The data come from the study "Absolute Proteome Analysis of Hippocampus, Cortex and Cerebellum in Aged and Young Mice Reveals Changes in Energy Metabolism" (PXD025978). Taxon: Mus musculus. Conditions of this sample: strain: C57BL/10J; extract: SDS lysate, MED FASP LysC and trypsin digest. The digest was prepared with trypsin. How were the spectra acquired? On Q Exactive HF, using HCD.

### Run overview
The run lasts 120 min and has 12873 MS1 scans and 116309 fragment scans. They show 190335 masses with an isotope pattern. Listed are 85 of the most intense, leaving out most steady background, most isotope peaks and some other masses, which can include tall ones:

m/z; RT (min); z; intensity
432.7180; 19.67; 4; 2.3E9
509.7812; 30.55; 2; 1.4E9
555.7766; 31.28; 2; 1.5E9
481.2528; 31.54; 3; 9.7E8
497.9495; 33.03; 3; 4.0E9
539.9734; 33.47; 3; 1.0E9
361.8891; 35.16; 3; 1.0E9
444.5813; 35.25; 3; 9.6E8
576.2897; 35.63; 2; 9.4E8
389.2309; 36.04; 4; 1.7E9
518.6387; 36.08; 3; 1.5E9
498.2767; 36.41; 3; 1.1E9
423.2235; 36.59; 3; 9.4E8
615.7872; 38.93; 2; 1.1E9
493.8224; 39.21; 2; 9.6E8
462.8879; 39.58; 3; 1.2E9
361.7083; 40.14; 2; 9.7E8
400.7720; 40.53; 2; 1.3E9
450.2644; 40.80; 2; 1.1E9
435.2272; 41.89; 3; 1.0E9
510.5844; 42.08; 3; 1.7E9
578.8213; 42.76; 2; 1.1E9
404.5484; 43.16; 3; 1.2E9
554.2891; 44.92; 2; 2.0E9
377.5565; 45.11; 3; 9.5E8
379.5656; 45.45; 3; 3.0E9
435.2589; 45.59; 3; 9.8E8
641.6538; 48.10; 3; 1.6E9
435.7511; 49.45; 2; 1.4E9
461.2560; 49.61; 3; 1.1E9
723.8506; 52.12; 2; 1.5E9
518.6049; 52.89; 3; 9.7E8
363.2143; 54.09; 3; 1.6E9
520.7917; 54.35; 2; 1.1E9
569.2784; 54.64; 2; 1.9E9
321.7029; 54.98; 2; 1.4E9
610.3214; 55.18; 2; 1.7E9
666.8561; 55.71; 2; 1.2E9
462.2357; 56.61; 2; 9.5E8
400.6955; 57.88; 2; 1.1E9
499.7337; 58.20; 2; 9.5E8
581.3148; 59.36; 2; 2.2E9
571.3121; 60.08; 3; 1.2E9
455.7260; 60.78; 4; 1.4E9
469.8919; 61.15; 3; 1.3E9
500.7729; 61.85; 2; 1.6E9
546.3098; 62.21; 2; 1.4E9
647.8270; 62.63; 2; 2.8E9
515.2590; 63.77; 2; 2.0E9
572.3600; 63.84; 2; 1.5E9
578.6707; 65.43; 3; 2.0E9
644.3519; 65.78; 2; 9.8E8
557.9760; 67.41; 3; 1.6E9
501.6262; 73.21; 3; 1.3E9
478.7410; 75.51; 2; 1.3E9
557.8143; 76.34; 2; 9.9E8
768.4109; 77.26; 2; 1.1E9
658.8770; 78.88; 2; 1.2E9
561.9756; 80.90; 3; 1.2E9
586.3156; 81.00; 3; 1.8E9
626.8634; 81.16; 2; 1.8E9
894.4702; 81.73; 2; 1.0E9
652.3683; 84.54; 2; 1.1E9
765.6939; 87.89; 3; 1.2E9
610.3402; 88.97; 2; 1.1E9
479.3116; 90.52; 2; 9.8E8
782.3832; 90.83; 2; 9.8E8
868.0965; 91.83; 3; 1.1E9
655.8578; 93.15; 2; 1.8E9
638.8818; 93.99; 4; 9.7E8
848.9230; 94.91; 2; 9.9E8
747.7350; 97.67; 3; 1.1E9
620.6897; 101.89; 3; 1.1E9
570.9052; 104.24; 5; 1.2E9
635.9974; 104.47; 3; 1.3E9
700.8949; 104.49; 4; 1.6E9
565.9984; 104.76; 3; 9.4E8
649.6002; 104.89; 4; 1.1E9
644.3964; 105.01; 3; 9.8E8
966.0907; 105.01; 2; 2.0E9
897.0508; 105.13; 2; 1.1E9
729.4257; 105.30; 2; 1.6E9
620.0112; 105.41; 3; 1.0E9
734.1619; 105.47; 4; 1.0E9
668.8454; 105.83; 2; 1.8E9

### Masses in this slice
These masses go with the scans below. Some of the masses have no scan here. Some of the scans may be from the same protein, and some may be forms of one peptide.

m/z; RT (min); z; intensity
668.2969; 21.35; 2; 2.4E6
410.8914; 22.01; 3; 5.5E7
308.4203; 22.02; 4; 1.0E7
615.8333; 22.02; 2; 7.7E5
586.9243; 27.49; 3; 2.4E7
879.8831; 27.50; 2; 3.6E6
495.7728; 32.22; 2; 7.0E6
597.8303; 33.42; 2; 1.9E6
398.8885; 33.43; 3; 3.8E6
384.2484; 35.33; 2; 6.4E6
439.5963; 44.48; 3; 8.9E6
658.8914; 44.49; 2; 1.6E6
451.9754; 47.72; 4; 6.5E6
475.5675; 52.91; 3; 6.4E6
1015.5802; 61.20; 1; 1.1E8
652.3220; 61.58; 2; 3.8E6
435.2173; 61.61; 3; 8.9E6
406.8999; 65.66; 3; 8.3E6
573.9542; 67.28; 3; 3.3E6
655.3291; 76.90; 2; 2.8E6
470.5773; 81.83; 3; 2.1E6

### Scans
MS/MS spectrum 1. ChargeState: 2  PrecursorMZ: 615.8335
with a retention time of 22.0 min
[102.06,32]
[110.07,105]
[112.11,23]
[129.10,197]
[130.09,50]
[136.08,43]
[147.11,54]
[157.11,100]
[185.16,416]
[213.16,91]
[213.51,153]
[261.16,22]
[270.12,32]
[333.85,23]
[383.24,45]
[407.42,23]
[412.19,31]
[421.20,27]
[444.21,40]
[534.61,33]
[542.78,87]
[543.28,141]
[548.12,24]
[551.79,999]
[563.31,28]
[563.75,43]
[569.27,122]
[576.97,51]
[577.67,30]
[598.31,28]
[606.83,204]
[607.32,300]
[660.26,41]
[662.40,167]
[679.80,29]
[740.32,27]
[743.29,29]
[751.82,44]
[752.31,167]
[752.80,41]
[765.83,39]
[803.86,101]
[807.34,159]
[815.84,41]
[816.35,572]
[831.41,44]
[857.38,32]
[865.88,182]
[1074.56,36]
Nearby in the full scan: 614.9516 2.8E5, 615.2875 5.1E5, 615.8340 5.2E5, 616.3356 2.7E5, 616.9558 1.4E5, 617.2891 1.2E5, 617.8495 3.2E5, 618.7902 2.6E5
ID: RPAEDYVPRK (confidence 90%)
Source protein: Transcription elongation factor A protein-like 3 (Tceal3, Q8R0A5) (or a close relative)
Ion assignments: 102.06 = E immonium, 129.10 = y1-H2O, 130.09 = y1-NH3, 136.08 = Y immonium, 147.11 = y1, 383.24 = y3-NH3, 542.78 = b9²⁺, 569.27 = b5, 606.83 = parent-H2O²⁺, 607.32 = parent-NH3²⁺, 662.40 = y5, 831.41 = b7, 1074.56 = y9

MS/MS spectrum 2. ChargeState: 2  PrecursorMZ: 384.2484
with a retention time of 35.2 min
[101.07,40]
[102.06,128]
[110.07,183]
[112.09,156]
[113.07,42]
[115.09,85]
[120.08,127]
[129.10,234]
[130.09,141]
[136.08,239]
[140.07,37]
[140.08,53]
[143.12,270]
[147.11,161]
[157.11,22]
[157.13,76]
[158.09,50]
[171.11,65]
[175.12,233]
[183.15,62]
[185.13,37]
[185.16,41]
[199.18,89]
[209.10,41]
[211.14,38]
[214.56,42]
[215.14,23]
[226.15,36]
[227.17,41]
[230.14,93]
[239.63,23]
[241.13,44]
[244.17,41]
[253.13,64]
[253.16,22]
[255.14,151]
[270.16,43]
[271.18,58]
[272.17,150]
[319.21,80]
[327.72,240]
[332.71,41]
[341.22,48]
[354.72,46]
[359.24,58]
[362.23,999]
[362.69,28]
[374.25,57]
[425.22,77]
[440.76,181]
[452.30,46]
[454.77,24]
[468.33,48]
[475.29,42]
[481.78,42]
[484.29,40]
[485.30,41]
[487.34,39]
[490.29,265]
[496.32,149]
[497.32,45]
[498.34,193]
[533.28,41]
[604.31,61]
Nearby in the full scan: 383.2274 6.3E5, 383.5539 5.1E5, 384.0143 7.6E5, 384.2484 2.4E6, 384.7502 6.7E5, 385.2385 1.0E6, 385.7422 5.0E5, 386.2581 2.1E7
ID: not identified

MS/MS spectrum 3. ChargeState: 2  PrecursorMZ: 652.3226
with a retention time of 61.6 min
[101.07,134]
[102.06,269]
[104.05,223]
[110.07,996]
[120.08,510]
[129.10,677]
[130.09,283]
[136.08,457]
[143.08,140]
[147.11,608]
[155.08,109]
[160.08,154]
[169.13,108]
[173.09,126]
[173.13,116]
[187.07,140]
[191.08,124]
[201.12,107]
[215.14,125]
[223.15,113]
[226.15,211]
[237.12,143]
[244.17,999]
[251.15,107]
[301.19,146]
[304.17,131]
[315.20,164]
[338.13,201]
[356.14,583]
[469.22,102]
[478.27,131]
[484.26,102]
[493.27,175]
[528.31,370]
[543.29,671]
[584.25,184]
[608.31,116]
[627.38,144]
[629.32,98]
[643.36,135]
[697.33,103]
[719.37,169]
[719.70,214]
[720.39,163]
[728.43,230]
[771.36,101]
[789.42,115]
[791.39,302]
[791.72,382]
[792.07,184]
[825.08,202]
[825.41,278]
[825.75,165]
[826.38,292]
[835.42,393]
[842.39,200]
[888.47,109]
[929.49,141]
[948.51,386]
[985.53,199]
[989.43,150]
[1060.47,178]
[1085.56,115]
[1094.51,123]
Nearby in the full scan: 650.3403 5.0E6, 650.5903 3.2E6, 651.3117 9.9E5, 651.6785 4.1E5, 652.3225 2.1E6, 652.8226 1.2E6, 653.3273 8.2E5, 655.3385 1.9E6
ID: SMHLDIEYAPK (confidence 99%)
Source protein: Neural cell adhesion molecule 2 (Ncam2, O35136)
Ion assignments: 102.06 = E immonium, 104.05 = M immonium, 110.07 = H immonium, 129.10 = y1-H2O, 130.09 = y1-NH3, 136.08 = Y immonium, 147.11 = y1, 191.08 = a2, 223.15 = internal HL-CO, 226.15 = y2-H2O, 244.17 = y2, 251.15 = internal HL, 315.20 = y3, 338.13 = b3-H2O, 356.14 = b3, 469.22 = b4, 478.27 = y4, 543.29 = y9²⁺, 584.25 = b5, 697.33 = b6, 720.39 = y6, 826.38 = b7, 835.42 = y7, 948.51 = y8, 989.43 = b8, 1060.47 = b9, 1085.56 = y9

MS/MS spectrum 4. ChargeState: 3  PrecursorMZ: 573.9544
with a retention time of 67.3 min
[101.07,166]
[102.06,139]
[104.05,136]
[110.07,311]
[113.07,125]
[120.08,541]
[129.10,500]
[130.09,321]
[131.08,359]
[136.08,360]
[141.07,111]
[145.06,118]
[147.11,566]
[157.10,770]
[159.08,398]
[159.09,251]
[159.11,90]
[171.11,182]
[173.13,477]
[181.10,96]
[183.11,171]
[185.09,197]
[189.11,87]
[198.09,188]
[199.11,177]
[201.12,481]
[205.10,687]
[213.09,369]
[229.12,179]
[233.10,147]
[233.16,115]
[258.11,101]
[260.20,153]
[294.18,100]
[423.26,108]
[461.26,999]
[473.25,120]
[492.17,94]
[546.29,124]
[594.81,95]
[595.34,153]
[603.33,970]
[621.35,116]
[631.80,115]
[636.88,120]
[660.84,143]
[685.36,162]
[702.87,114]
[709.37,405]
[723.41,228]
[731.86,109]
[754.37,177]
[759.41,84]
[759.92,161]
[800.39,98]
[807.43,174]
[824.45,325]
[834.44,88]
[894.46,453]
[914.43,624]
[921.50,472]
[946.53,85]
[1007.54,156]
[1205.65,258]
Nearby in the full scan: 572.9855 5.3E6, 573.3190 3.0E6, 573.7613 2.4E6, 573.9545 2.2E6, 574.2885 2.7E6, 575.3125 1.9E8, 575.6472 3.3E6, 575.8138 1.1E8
ID: ASGSPDPTISWFRNGK (confidence 99%)
Source protein: Neural cell adhesion molecule 2 (Ncam2, O35136)
Ion assignments: 120.08 = F immonium, 129.10 = y1-H2O, 130.09 = y1-NH3, 131.08 = a2, 141.07 = b2-H2O, 147.11 = y1, 159.08 = b2, 159.09 = W immonium, 198.09 = b3-H2O, 546.29 = y9-NH3²⁺, 594.81 = y10-NH3²⁺, 603.33 = y10²⁺, 621.35 = y5, 660.84 = y11²⁺, 709.37 = y12²⁺, 807.43 = y6, 894.46 = y7, 1007.54 = y8, 1205.65 = y10

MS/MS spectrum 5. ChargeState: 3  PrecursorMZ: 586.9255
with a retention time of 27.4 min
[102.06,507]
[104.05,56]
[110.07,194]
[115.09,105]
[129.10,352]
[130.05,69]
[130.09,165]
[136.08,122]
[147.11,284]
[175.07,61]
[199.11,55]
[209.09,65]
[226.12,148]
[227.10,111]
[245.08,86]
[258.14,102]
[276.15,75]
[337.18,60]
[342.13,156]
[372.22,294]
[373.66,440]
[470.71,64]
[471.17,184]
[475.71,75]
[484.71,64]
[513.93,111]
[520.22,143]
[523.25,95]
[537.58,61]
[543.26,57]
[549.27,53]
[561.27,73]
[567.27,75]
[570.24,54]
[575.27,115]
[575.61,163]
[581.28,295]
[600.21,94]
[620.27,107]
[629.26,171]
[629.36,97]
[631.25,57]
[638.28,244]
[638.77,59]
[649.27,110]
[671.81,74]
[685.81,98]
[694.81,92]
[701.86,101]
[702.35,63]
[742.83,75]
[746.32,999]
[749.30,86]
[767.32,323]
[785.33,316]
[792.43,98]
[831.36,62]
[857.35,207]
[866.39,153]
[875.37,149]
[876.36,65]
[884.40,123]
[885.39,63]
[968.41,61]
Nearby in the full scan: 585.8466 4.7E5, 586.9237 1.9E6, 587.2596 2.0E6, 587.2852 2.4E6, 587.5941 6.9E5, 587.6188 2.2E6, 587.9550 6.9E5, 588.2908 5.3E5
ID: EGKPEDEVEPEDEEK (confidence 99%)
Source protein: Transcription elongation factor A protein-like 3 (Tceal3, Q8R0A5)
Ion assignments: 102.06 = a1, 129.10 = y1-H2O, 130.09 = y1-NH3, 147.11 = y1, 199.11 = internal PE-CO, 209.09 = internal PE-H2O, 227.10 = internal PE, 245.08 = internal ED, 258.14 = y2-H2O, 276.15 = y2, 342.13 = internal PED, 373.66 = y6²⁺, 471.17 = internal PEDE, 520.22 = y4, 523.25 = b5-H2O, 570.24 = internal PEDEV, 600.21 = internal PEDEE, 620.27 = b11²⁺, 631.25 = y5-H2O, 638.28 = b6-H2O, 649.27 = y5, 746.32 = y6, 767.32 = b7-H2O, 785.33 = b7, 857.35 = y7-H2O, 866.39 = b8-H2O, 875.37 = y7, 884.40 = b8

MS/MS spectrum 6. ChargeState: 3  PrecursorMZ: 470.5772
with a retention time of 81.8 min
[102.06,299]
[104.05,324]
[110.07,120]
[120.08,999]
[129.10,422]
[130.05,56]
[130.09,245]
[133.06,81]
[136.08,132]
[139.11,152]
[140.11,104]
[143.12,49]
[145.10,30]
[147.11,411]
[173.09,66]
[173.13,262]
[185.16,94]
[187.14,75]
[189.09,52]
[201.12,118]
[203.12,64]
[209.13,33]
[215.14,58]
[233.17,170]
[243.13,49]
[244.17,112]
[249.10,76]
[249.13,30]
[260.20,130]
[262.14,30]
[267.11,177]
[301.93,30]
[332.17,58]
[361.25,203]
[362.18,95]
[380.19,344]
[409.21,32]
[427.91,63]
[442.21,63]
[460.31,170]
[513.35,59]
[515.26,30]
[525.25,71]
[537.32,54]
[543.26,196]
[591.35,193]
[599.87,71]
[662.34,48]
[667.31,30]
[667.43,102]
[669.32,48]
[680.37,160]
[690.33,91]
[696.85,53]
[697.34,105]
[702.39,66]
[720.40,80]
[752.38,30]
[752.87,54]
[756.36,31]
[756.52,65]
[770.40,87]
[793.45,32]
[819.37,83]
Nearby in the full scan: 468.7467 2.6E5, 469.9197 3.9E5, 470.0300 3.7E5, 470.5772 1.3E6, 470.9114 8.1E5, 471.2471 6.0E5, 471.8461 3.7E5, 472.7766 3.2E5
ID: EHLYFEMVTIK (confidence 99%)
Source protein: BOS complex subunit NOMO1 (Nomo1, Q6GQT9)
Ion assignments: 102.06 = a1, 104.05 = M immonium, 110.07 = H immonium, 120.08 = F immonium, 129.10 = y1-H2O, 130.09 = y1-NH3, 136.08 = Y immonium, 147.11 = y1, 173.13 = internal VT-CO, 187.14 = internal TI-CO, 201.12 = internal VT, 215.14 = internal TI, 249.10 = b2-H2O, 260.20 = y2, 267.11 = b2, 332.17 = internal MVT, 361.25 = y3, 362.18 = b3-H2O, 380.19 = b3, 460.31 = y4, 515.26 = a4, 543.26 = b4, 591.35 = y5, 690.33 = b5, 702.39 = y6-H2O, 720.40 = y6, 819.37 = b6

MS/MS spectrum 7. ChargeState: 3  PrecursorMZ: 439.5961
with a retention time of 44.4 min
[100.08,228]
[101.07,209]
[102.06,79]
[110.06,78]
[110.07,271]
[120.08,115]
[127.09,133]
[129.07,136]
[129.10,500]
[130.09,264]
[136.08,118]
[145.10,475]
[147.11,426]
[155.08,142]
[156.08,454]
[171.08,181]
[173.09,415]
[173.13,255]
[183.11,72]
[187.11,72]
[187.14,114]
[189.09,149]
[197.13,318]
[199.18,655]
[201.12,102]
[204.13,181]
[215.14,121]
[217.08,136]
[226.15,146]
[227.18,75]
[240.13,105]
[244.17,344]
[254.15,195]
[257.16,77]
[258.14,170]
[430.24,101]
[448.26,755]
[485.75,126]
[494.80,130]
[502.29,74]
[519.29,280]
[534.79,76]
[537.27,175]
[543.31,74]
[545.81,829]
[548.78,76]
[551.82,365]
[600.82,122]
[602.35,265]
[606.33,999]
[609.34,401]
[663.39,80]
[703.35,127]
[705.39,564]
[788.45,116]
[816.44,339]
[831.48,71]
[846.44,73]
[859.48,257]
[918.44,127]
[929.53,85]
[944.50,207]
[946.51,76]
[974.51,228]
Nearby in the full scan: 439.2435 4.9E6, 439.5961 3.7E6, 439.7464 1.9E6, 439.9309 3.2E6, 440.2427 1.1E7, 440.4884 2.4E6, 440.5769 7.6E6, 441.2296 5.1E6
ID: IISTQRVMLQK (confidence 99%)
Source protein: Neural cell adhesion molecule 2 (Ncam2, O35136)
Ion assignments: 101.07 = Q immonium, 129.10 = y1-H2O, 130.09 = y1-NH3, 147.11 = y1, 199.18 = a2, 227.18 = b2, 257.16 = y2-H2O, 258.14 = y2-NH3, 502.29 = y8²⁺, 519.29 = y4, 543.31 = b5, 545.81 = y9²⁺, 602.35 = y10²⁺, 929.53 = b8

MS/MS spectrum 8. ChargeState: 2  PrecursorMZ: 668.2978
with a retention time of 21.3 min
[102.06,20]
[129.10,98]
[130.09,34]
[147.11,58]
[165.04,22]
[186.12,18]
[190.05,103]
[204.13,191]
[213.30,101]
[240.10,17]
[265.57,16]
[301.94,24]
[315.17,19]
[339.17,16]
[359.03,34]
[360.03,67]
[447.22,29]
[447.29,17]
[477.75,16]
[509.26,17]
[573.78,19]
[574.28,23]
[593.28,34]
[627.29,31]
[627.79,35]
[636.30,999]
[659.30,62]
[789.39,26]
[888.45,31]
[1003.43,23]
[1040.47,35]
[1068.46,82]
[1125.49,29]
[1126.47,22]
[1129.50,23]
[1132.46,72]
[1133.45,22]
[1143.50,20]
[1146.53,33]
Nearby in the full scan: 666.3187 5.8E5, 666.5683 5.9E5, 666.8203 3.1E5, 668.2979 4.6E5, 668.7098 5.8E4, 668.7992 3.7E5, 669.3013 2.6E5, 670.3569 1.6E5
ID: [Acetyl]-M[Oxidation]EEVRGENEGK (confidence 99%)
Source protein: Transcription elongation factor A protein-like 3 (Tceal3, Q8R0A5)
Ion assignments: 102.06 = E immonium, 129.10 = y1-H2O, 130.09 = y1-NH3, 147.11 = y1, 186.12 = y2-H2O, 190.05 = b1, 204.13 = y2, 315.17 = y3-H2O, 447.22 = y4, 509.26 = y9²⁺, 573.78 = y10²⁺, 574.28 = y10²⁺ iso1, 636.30 = parent-CH4SO²⁺, 659.30 = parent-H2O²⁺, 789.39 = y7, 888.45 = y8, 1003.43 = b8, 1068.46 = b9-CH4SO, 1129.50 = y10-NH3, 1132.46 = b9, 1146.53 = y10

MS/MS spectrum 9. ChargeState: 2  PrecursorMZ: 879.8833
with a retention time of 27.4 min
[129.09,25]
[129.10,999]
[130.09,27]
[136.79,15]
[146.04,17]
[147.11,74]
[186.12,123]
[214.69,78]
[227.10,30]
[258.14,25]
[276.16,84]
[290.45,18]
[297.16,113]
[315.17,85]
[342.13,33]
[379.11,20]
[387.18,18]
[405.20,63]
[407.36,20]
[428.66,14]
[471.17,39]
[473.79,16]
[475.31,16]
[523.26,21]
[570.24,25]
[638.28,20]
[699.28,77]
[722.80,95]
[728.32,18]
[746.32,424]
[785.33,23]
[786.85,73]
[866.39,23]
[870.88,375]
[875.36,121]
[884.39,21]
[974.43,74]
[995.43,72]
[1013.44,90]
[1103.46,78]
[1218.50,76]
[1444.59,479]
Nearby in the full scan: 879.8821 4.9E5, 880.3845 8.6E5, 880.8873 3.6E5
The same neutral mass as scan 5, at another charge and at about the same time. The peaks in common include scan 5's b7, b8, y1, y2, y6 and y7.
ID: EGKPEDEVEPEDEEK (confidence 99%)
Source protein: Transcription elongation factor A protein-like 3 (Tceal3, Q8R0A5)
Ion assignments: 129.10 = y1-H2O, 130.09 = y1-NH3, 147.11 = y1, 186.12 = internal GK, 227.10 = internal PE, 258.14 = y2-H2O, 276.16 = y2, 297.16 = b3-H2O, 315.17 = b3, 342.13 = internal PED, 387.18 = y3-H2O, 405.20 = y3, 471.17 = internal PEDE, 523.26 = b5-H2O, 570.24 = internal PEDEV, 638.28 = b6-H2O, 699.28 = internal PEDEVE, 722.80 = y12²⁺, 728.32 = y6-H2O, 746.32 = y6, 785.33 = b7, 786.85 = y13²⁺, 866.39 = b8-H2O, 870.88 = parent-H2O²⁺, 875.36 = y7, 884.39 = b8, 974.43 = y8, 995.43 = b9-H2O, 1013.44 = b9, 1103.46 = y9, 1218.50 = y10, 1444.59 = y12

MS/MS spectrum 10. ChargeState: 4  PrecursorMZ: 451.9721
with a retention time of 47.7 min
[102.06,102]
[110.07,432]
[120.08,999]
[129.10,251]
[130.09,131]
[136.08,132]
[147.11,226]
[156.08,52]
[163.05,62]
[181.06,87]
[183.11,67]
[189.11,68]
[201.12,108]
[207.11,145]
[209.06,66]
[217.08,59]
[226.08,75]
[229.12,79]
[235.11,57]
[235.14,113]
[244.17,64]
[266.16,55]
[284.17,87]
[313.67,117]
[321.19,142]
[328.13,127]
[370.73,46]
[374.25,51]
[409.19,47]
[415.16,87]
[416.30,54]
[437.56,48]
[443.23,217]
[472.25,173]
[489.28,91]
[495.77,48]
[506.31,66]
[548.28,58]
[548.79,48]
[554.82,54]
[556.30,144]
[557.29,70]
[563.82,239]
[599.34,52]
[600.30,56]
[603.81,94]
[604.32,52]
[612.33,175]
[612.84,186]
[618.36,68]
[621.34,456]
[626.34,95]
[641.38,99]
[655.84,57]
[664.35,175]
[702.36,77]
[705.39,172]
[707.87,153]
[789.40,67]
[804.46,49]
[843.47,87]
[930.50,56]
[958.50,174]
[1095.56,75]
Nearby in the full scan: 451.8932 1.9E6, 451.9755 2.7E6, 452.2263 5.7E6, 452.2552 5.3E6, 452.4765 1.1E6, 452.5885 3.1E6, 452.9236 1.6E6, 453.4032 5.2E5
ID: no confident match

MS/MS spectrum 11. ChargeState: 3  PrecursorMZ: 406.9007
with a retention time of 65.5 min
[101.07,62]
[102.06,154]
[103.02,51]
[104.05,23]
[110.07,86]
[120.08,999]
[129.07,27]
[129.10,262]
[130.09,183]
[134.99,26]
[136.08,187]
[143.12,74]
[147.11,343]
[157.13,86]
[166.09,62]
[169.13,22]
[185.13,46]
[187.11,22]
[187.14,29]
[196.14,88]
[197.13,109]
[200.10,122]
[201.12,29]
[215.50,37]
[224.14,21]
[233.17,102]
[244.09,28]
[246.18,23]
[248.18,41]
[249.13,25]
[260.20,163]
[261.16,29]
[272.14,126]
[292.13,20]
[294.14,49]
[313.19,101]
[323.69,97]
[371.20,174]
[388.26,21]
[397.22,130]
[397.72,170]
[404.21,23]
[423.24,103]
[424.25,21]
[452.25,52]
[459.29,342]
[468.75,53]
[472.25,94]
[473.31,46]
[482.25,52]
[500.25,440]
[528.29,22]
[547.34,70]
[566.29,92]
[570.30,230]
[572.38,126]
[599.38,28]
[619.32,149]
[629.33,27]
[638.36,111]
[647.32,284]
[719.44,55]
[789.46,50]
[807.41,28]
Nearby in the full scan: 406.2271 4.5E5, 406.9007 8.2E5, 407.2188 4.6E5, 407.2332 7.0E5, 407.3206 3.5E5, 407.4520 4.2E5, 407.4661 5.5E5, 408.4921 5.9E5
ID: RDVEFLAQLK (confidence 99%)
Source protein: Phosphatidylinositol 5-phosphate 4-kinase type-2 beta (Pip4k2b, Q80XI4)
Ion assignments: 101.07 = Q immonium, 102.06 = E immonium, 120.08 = F immonium, 129.10 = y1-H2O, 130.09 = y1-NH3, 147.11 = y1, 157.13 = internal LA-CO, 185.13 = internal LA, 200.10 = internal AQ, 233.17 = internal FL-CO, 260.20 = y2, 261.16 = internal FL, 272.14 = b2, 313.19 = internal LAQ, 371.20 = b3, 388.26 = y3, 459.29 = y4, 472.25 = a4, 500.25 = b4, 572.38 = y5, 619.32 = a5, 647.32 = b5, 719.44 = y6

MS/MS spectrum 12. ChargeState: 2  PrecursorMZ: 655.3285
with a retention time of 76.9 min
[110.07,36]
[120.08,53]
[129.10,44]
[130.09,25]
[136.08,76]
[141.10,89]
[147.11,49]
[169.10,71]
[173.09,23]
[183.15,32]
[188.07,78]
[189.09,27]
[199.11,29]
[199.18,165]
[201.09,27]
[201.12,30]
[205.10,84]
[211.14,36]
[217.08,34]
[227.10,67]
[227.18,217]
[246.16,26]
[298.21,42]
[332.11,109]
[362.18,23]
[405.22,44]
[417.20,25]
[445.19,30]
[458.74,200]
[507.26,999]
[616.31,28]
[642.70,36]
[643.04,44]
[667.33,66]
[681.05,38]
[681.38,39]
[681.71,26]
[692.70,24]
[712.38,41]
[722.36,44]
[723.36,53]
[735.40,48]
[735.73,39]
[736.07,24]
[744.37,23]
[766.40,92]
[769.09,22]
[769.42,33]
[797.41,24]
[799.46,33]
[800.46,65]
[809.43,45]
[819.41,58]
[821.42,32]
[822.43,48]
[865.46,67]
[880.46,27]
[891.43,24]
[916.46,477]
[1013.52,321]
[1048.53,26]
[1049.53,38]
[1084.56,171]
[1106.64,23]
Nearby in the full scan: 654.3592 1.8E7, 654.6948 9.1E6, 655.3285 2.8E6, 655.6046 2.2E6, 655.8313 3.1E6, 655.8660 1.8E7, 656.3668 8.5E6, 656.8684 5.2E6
ID: SEDIVVGCGGFVK (confidence 85%); or other (confidence 15%)
Source protein: BOS complex subunit NOMO1 (Nomo1, Q6GQT9)
Ion assignments: 120.08 = F immonium, 129.10 = y1-H2O, 130.09 = y1-NH3, 147.11 = y1, 189.09 = a2, 217.08 = b2, 332.11 = b3, 417.20 = a4, 445.19 = b4, 667.33 = y7, 766.40 = y8, 865.46 = y9

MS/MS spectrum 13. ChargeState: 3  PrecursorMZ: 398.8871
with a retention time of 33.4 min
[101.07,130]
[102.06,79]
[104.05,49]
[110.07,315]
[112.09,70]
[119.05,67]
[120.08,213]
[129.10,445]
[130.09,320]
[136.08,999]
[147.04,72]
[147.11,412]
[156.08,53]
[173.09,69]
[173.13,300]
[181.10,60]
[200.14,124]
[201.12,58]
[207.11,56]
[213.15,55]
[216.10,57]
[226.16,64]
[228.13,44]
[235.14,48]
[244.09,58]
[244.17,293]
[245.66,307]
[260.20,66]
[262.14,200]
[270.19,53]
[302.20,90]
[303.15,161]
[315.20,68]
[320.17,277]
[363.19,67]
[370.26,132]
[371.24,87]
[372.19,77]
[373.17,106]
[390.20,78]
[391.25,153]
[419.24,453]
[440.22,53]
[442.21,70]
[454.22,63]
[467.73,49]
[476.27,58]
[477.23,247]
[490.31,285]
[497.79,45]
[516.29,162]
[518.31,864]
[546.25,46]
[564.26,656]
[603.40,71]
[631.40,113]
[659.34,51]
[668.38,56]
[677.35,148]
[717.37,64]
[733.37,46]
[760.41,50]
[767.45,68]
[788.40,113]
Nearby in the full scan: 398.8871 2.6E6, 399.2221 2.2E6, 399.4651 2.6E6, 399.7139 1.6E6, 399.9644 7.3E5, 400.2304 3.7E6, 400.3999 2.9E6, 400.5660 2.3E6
ID: YRVVLSSQDK (confidence 99%)
Source protein: BOS complex subunit NOMO1 (Nomo1, Q6GQT9)
Ion assignments: 101.07 = Q immonium, 112.09 = R-NH3 immonium, 129.10 = y1-H2O, 130.09 = y1-NH3, 136.08 = Y immonium, 147.11 = y1, 173.13 = internal LS-CO, 201.12 = internal LS, 216.10 = internal SQ, 244.09 = internal QD, 262.14 = y2, 303.15 = b2-NH3, 320.17 = b2, 372.19 = y3-H2O, 373.17 = y3-NH3, 390.20 = y3, 391.25 = a3, 419.24 = b3, 477.23 = y4, 490.31 = a4, 518.31 = b4, 546.25 = y5-H2O, 564.26 = y5, 603.40 = a5, 631.40 = b5, 659.34 = y6-H2O, 677.35 = y6

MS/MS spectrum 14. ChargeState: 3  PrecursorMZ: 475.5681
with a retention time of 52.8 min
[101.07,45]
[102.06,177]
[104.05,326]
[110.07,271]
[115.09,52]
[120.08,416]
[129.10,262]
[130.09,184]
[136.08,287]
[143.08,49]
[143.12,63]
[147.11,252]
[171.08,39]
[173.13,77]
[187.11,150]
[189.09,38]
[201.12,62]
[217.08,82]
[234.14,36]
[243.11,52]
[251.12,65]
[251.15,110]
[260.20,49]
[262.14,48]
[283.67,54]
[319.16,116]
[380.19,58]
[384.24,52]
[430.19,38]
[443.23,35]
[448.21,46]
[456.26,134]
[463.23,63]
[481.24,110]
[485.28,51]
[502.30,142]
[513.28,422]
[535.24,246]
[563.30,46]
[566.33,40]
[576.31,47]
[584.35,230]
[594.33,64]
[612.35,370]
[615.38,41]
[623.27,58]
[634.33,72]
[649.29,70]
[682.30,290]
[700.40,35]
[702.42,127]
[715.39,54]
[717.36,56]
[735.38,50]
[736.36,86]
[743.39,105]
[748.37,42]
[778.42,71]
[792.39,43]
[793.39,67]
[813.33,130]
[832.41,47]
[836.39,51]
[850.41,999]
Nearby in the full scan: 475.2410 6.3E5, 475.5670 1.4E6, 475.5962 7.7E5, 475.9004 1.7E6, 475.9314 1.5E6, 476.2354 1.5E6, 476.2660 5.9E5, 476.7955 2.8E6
ID: RAIDGVMFSEGDK (confidence 99%)
Source protein: Neural cell adhesion molecule 2 (Ncam2, O35136)
Ion assignments: 102.06 = E immonium, 104.05 = M immonium, 120.08 = F immonium, 129.10 = y1-H2O, 130.09 = y1-NH3, 147.11 = y1, 262.14 = y2, 319.16 = y3, 430.19 = y4-H2O, 448.21 = y4, 456.26 = b4, 513.28 = b5, 535.24 = y5, 584.35 = a6, 594.33 = b6-H2O, 612.35 = b6, 682.30 = y6, 715.39 = a7, 743.39 = b7
Another precursor seems to contribute: IHETIESINQLK, charge 3, m/z 475.60; its peaks: 251.15 = b2, 260.20 = y2, 380.19 = b3, 481.24 = b4, 502.30 = y4, 615.38 = y5, 702.42 = y6

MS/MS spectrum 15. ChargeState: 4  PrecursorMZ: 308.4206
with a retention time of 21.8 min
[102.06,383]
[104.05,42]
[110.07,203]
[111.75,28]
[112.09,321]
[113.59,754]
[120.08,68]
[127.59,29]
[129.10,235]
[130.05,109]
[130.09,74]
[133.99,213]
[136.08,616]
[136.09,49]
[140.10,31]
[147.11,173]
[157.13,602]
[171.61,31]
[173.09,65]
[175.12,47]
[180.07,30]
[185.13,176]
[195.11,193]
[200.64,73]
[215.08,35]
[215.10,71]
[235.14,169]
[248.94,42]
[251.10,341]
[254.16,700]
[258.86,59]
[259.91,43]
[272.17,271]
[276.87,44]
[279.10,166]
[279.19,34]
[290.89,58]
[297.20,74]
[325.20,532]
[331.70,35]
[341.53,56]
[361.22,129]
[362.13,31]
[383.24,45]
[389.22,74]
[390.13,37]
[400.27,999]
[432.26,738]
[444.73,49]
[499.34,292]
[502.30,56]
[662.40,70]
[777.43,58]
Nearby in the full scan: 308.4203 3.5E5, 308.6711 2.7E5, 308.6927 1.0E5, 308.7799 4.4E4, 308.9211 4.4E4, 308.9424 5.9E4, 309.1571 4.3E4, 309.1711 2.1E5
ID: RPAEDYVPRK (confidence 99%)
Source protein: Transcription elongation factor A protein-like 3 (Tceal3, Q8R0A5) (or a close relative)
Ion assignments: 102.06 = E immonium, 112.09 = R-NH3 immonium, 127.59 = b2²⁺, 129.10 = y1-H2O, 130.09 = y1-NH3, 136.08 = Y immonium, 147.11 = y1, 200.64 = y3²⁺, 254.16 = b2, 297.20 = a3, 325.20 = b3, 331.70 = y5²⁺, 383.24 = y3-NH3, 389.22 = y6²⁺, 400.27 = y3, 444.73 = y7-H2O²⁺, 499.34 = y4, 662.40 = y5, 777.43 = y6

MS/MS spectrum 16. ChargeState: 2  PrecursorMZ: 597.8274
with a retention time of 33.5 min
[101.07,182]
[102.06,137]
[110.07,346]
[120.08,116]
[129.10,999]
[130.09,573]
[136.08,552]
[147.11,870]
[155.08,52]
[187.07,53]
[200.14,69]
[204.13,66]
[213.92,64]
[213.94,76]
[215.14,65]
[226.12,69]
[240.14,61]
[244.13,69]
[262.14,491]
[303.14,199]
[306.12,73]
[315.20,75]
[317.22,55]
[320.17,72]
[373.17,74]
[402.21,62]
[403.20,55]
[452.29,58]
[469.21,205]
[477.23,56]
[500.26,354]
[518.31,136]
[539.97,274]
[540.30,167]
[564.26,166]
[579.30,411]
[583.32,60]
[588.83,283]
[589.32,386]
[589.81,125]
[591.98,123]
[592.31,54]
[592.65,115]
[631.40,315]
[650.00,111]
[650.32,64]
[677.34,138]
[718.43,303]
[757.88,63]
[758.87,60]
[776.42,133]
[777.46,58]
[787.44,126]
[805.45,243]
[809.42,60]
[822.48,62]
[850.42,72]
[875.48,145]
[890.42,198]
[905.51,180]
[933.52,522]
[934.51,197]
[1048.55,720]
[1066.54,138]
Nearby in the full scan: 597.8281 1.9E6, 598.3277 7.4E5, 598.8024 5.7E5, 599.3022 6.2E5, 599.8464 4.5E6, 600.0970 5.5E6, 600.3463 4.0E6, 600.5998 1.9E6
Same neutral mass as scan 13, in a different charge state and at about the same time. Shared peaks include scan 13's b2, b4, b5, y1, y2, y4, y5 and y6.
ID: YRVVLSSQDK (confidence 99%)
Source protein: BOS complex subunit NOMO1 (Nomo1, Q6GQT9)
Ion assignments: 101.07 = Q immonium, 129.10 = y1-H2O, 130.09 = y1-NH3, 136.08 = Y immonium, 147.11 = y1, 244.13 = y2-H2O, 262.14 = y2, 303.14 = b2-NH3, 320.17 = b2, 373.17 = y3-NH3, 402.21 = b3-NH3, 477.23 = y4, 518.31 = b4, 564.26 = y5, 588.83 = parent-H2O²⁺, 589.32 = parent-NH3²⁺, 631.40 = b5, 677.34 = y6, 718.43 = b6, 776.42 = y7, 777.46 = a7, 787.44 = b7-H2O, 805.45 = b7, 875.48 = y8, 933.52 = b8, 1048.55 = b9

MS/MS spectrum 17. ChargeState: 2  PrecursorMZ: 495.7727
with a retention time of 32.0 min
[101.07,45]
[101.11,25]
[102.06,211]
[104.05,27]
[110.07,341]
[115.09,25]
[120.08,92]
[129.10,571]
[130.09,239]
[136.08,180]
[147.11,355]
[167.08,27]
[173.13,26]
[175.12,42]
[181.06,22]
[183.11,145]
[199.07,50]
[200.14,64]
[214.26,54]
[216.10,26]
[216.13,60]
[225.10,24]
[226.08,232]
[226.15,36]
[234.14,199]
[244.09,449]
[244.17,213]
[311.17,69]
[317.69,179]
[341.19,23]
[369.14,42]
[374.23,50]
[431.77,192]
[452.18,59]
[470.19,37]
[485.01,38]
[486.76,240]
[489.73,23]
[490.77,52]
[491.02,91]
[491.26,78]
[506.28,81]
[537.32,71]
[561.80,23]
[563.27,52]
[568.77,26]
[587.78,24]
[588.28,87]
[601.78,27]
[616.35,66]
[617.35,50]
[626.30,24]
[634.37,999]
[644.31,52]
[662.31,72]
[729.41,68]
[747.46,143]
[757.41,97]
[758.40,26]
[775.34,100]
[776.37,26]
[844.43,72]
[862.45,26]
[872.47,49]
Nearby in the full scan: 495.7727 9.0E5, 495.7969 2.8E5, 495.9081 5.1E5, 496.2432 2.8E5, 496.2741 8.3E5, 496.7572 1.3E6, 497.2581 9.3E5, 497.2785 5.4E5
ID: ENLPSRFK (confidence 95%)
Source protein: Phosphatidylinositol 5-phosphate 4-kinase type-2 beta (Pip4k2b, Q80XI4)
Ion assignments: 101.11 = K immonium, 102.06 = a1, 120.08 = F immonium, 129.10 = y1-H2O, 130.09 = y1-NH3, 147.11 = y1, 216.10 = a2, 226.08 = b2-H2O, 244.09 = b2, 317.69 = y5²⁺, 341.19 = internal PSR, 374.23 = y6²⁺, 486.76 = parent-H2O²⁺, 537.32 = y4, 616.35 = y5-H2O, 617.35 = y5-NH3, 634.37 = y5, 747.46 = y6, 844.43 = b7

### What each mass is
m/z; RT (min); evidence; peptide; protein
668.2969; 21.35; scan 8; [Acetyl]-M[Oxidation]EEVRGENEGK; Tceal3
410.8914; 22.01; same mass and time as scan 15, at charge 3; RPAEDYVPRK; Tceal3 (or a close relative)
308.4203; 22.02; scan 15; RPAEDYVPRK; Tceal3 (or a close relative)
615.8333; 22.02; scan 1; RPAEDYVPRK; Tceal3 (or a close relative)
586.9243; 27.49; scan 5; EGKPEDEVEPEDEEK; Tceal3
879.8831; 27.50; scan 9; EGKPEDEVEPEDEEK; Tceal3
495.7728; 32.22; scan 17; ENLPSRFK; Pip4k2b
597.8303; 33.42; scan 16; YRVVLSSQDK; Nomo1
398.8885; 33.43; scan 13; YRVVLSSQDK; Nomo1
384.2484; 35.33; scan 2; unassigned; -
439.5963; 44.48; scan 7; IISTQRVMLQK; Ncam2
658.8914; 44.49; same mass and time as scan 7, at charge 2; IISTQRVMLQK; Ncam2
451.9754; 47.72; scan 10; unassigned; -
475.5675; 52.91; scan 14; RAIDGVMFSEGDK; Ncam2
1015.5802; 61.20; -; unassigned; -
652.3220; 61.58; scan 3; SMHLDIEYAPK; Ncam2
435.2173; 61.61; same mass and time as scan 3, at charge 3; SMHLDIEYAPK; Ncam2
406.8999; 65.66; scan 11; RDVEFLAQLK; Pip4k2b
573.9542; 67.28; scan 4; ASGSPDPTISWFRNGK; Ncam2
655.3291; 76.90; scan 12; SEDIVVGCGGFVK; Nomo1
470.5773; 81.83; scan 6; EHLYFEMVTIK; Nomo1

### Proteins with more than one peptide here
- Scans 1, 5, 8, 9 and 15: 3 peptides of Transcription elongation factor A protein-like 3 (Tceal3, Q8R0A5). These scans cover residues 1-11, 15-29 and 99-108 of its 200 residues. 1 of the peptides could also come from a close relative.
- Scans 3, 4, 7 and 14: 4 peptides of Neural cell adhesion molecule 2 (Ncam2, O35136). These scans cover residues 61-71, 234-249, 336-348 and 392-402 of its 837 residues.
- Scans 6, 12, 13 and 16: 3 peptides of BOS complex subunit NOMO1 (Nomo1, Q6GQT9). These scans cover residues 24-36, 374-384 and 421-430 of its 1214 residues.
- Scans 11 and 17: 2 peptides of Phosphatidylinositol 5-phosphate 4-kinase type-2 beta (Pip4k2b, Q80XI4). These scans cover residues 87-94 and 266-275 of its 416 residues.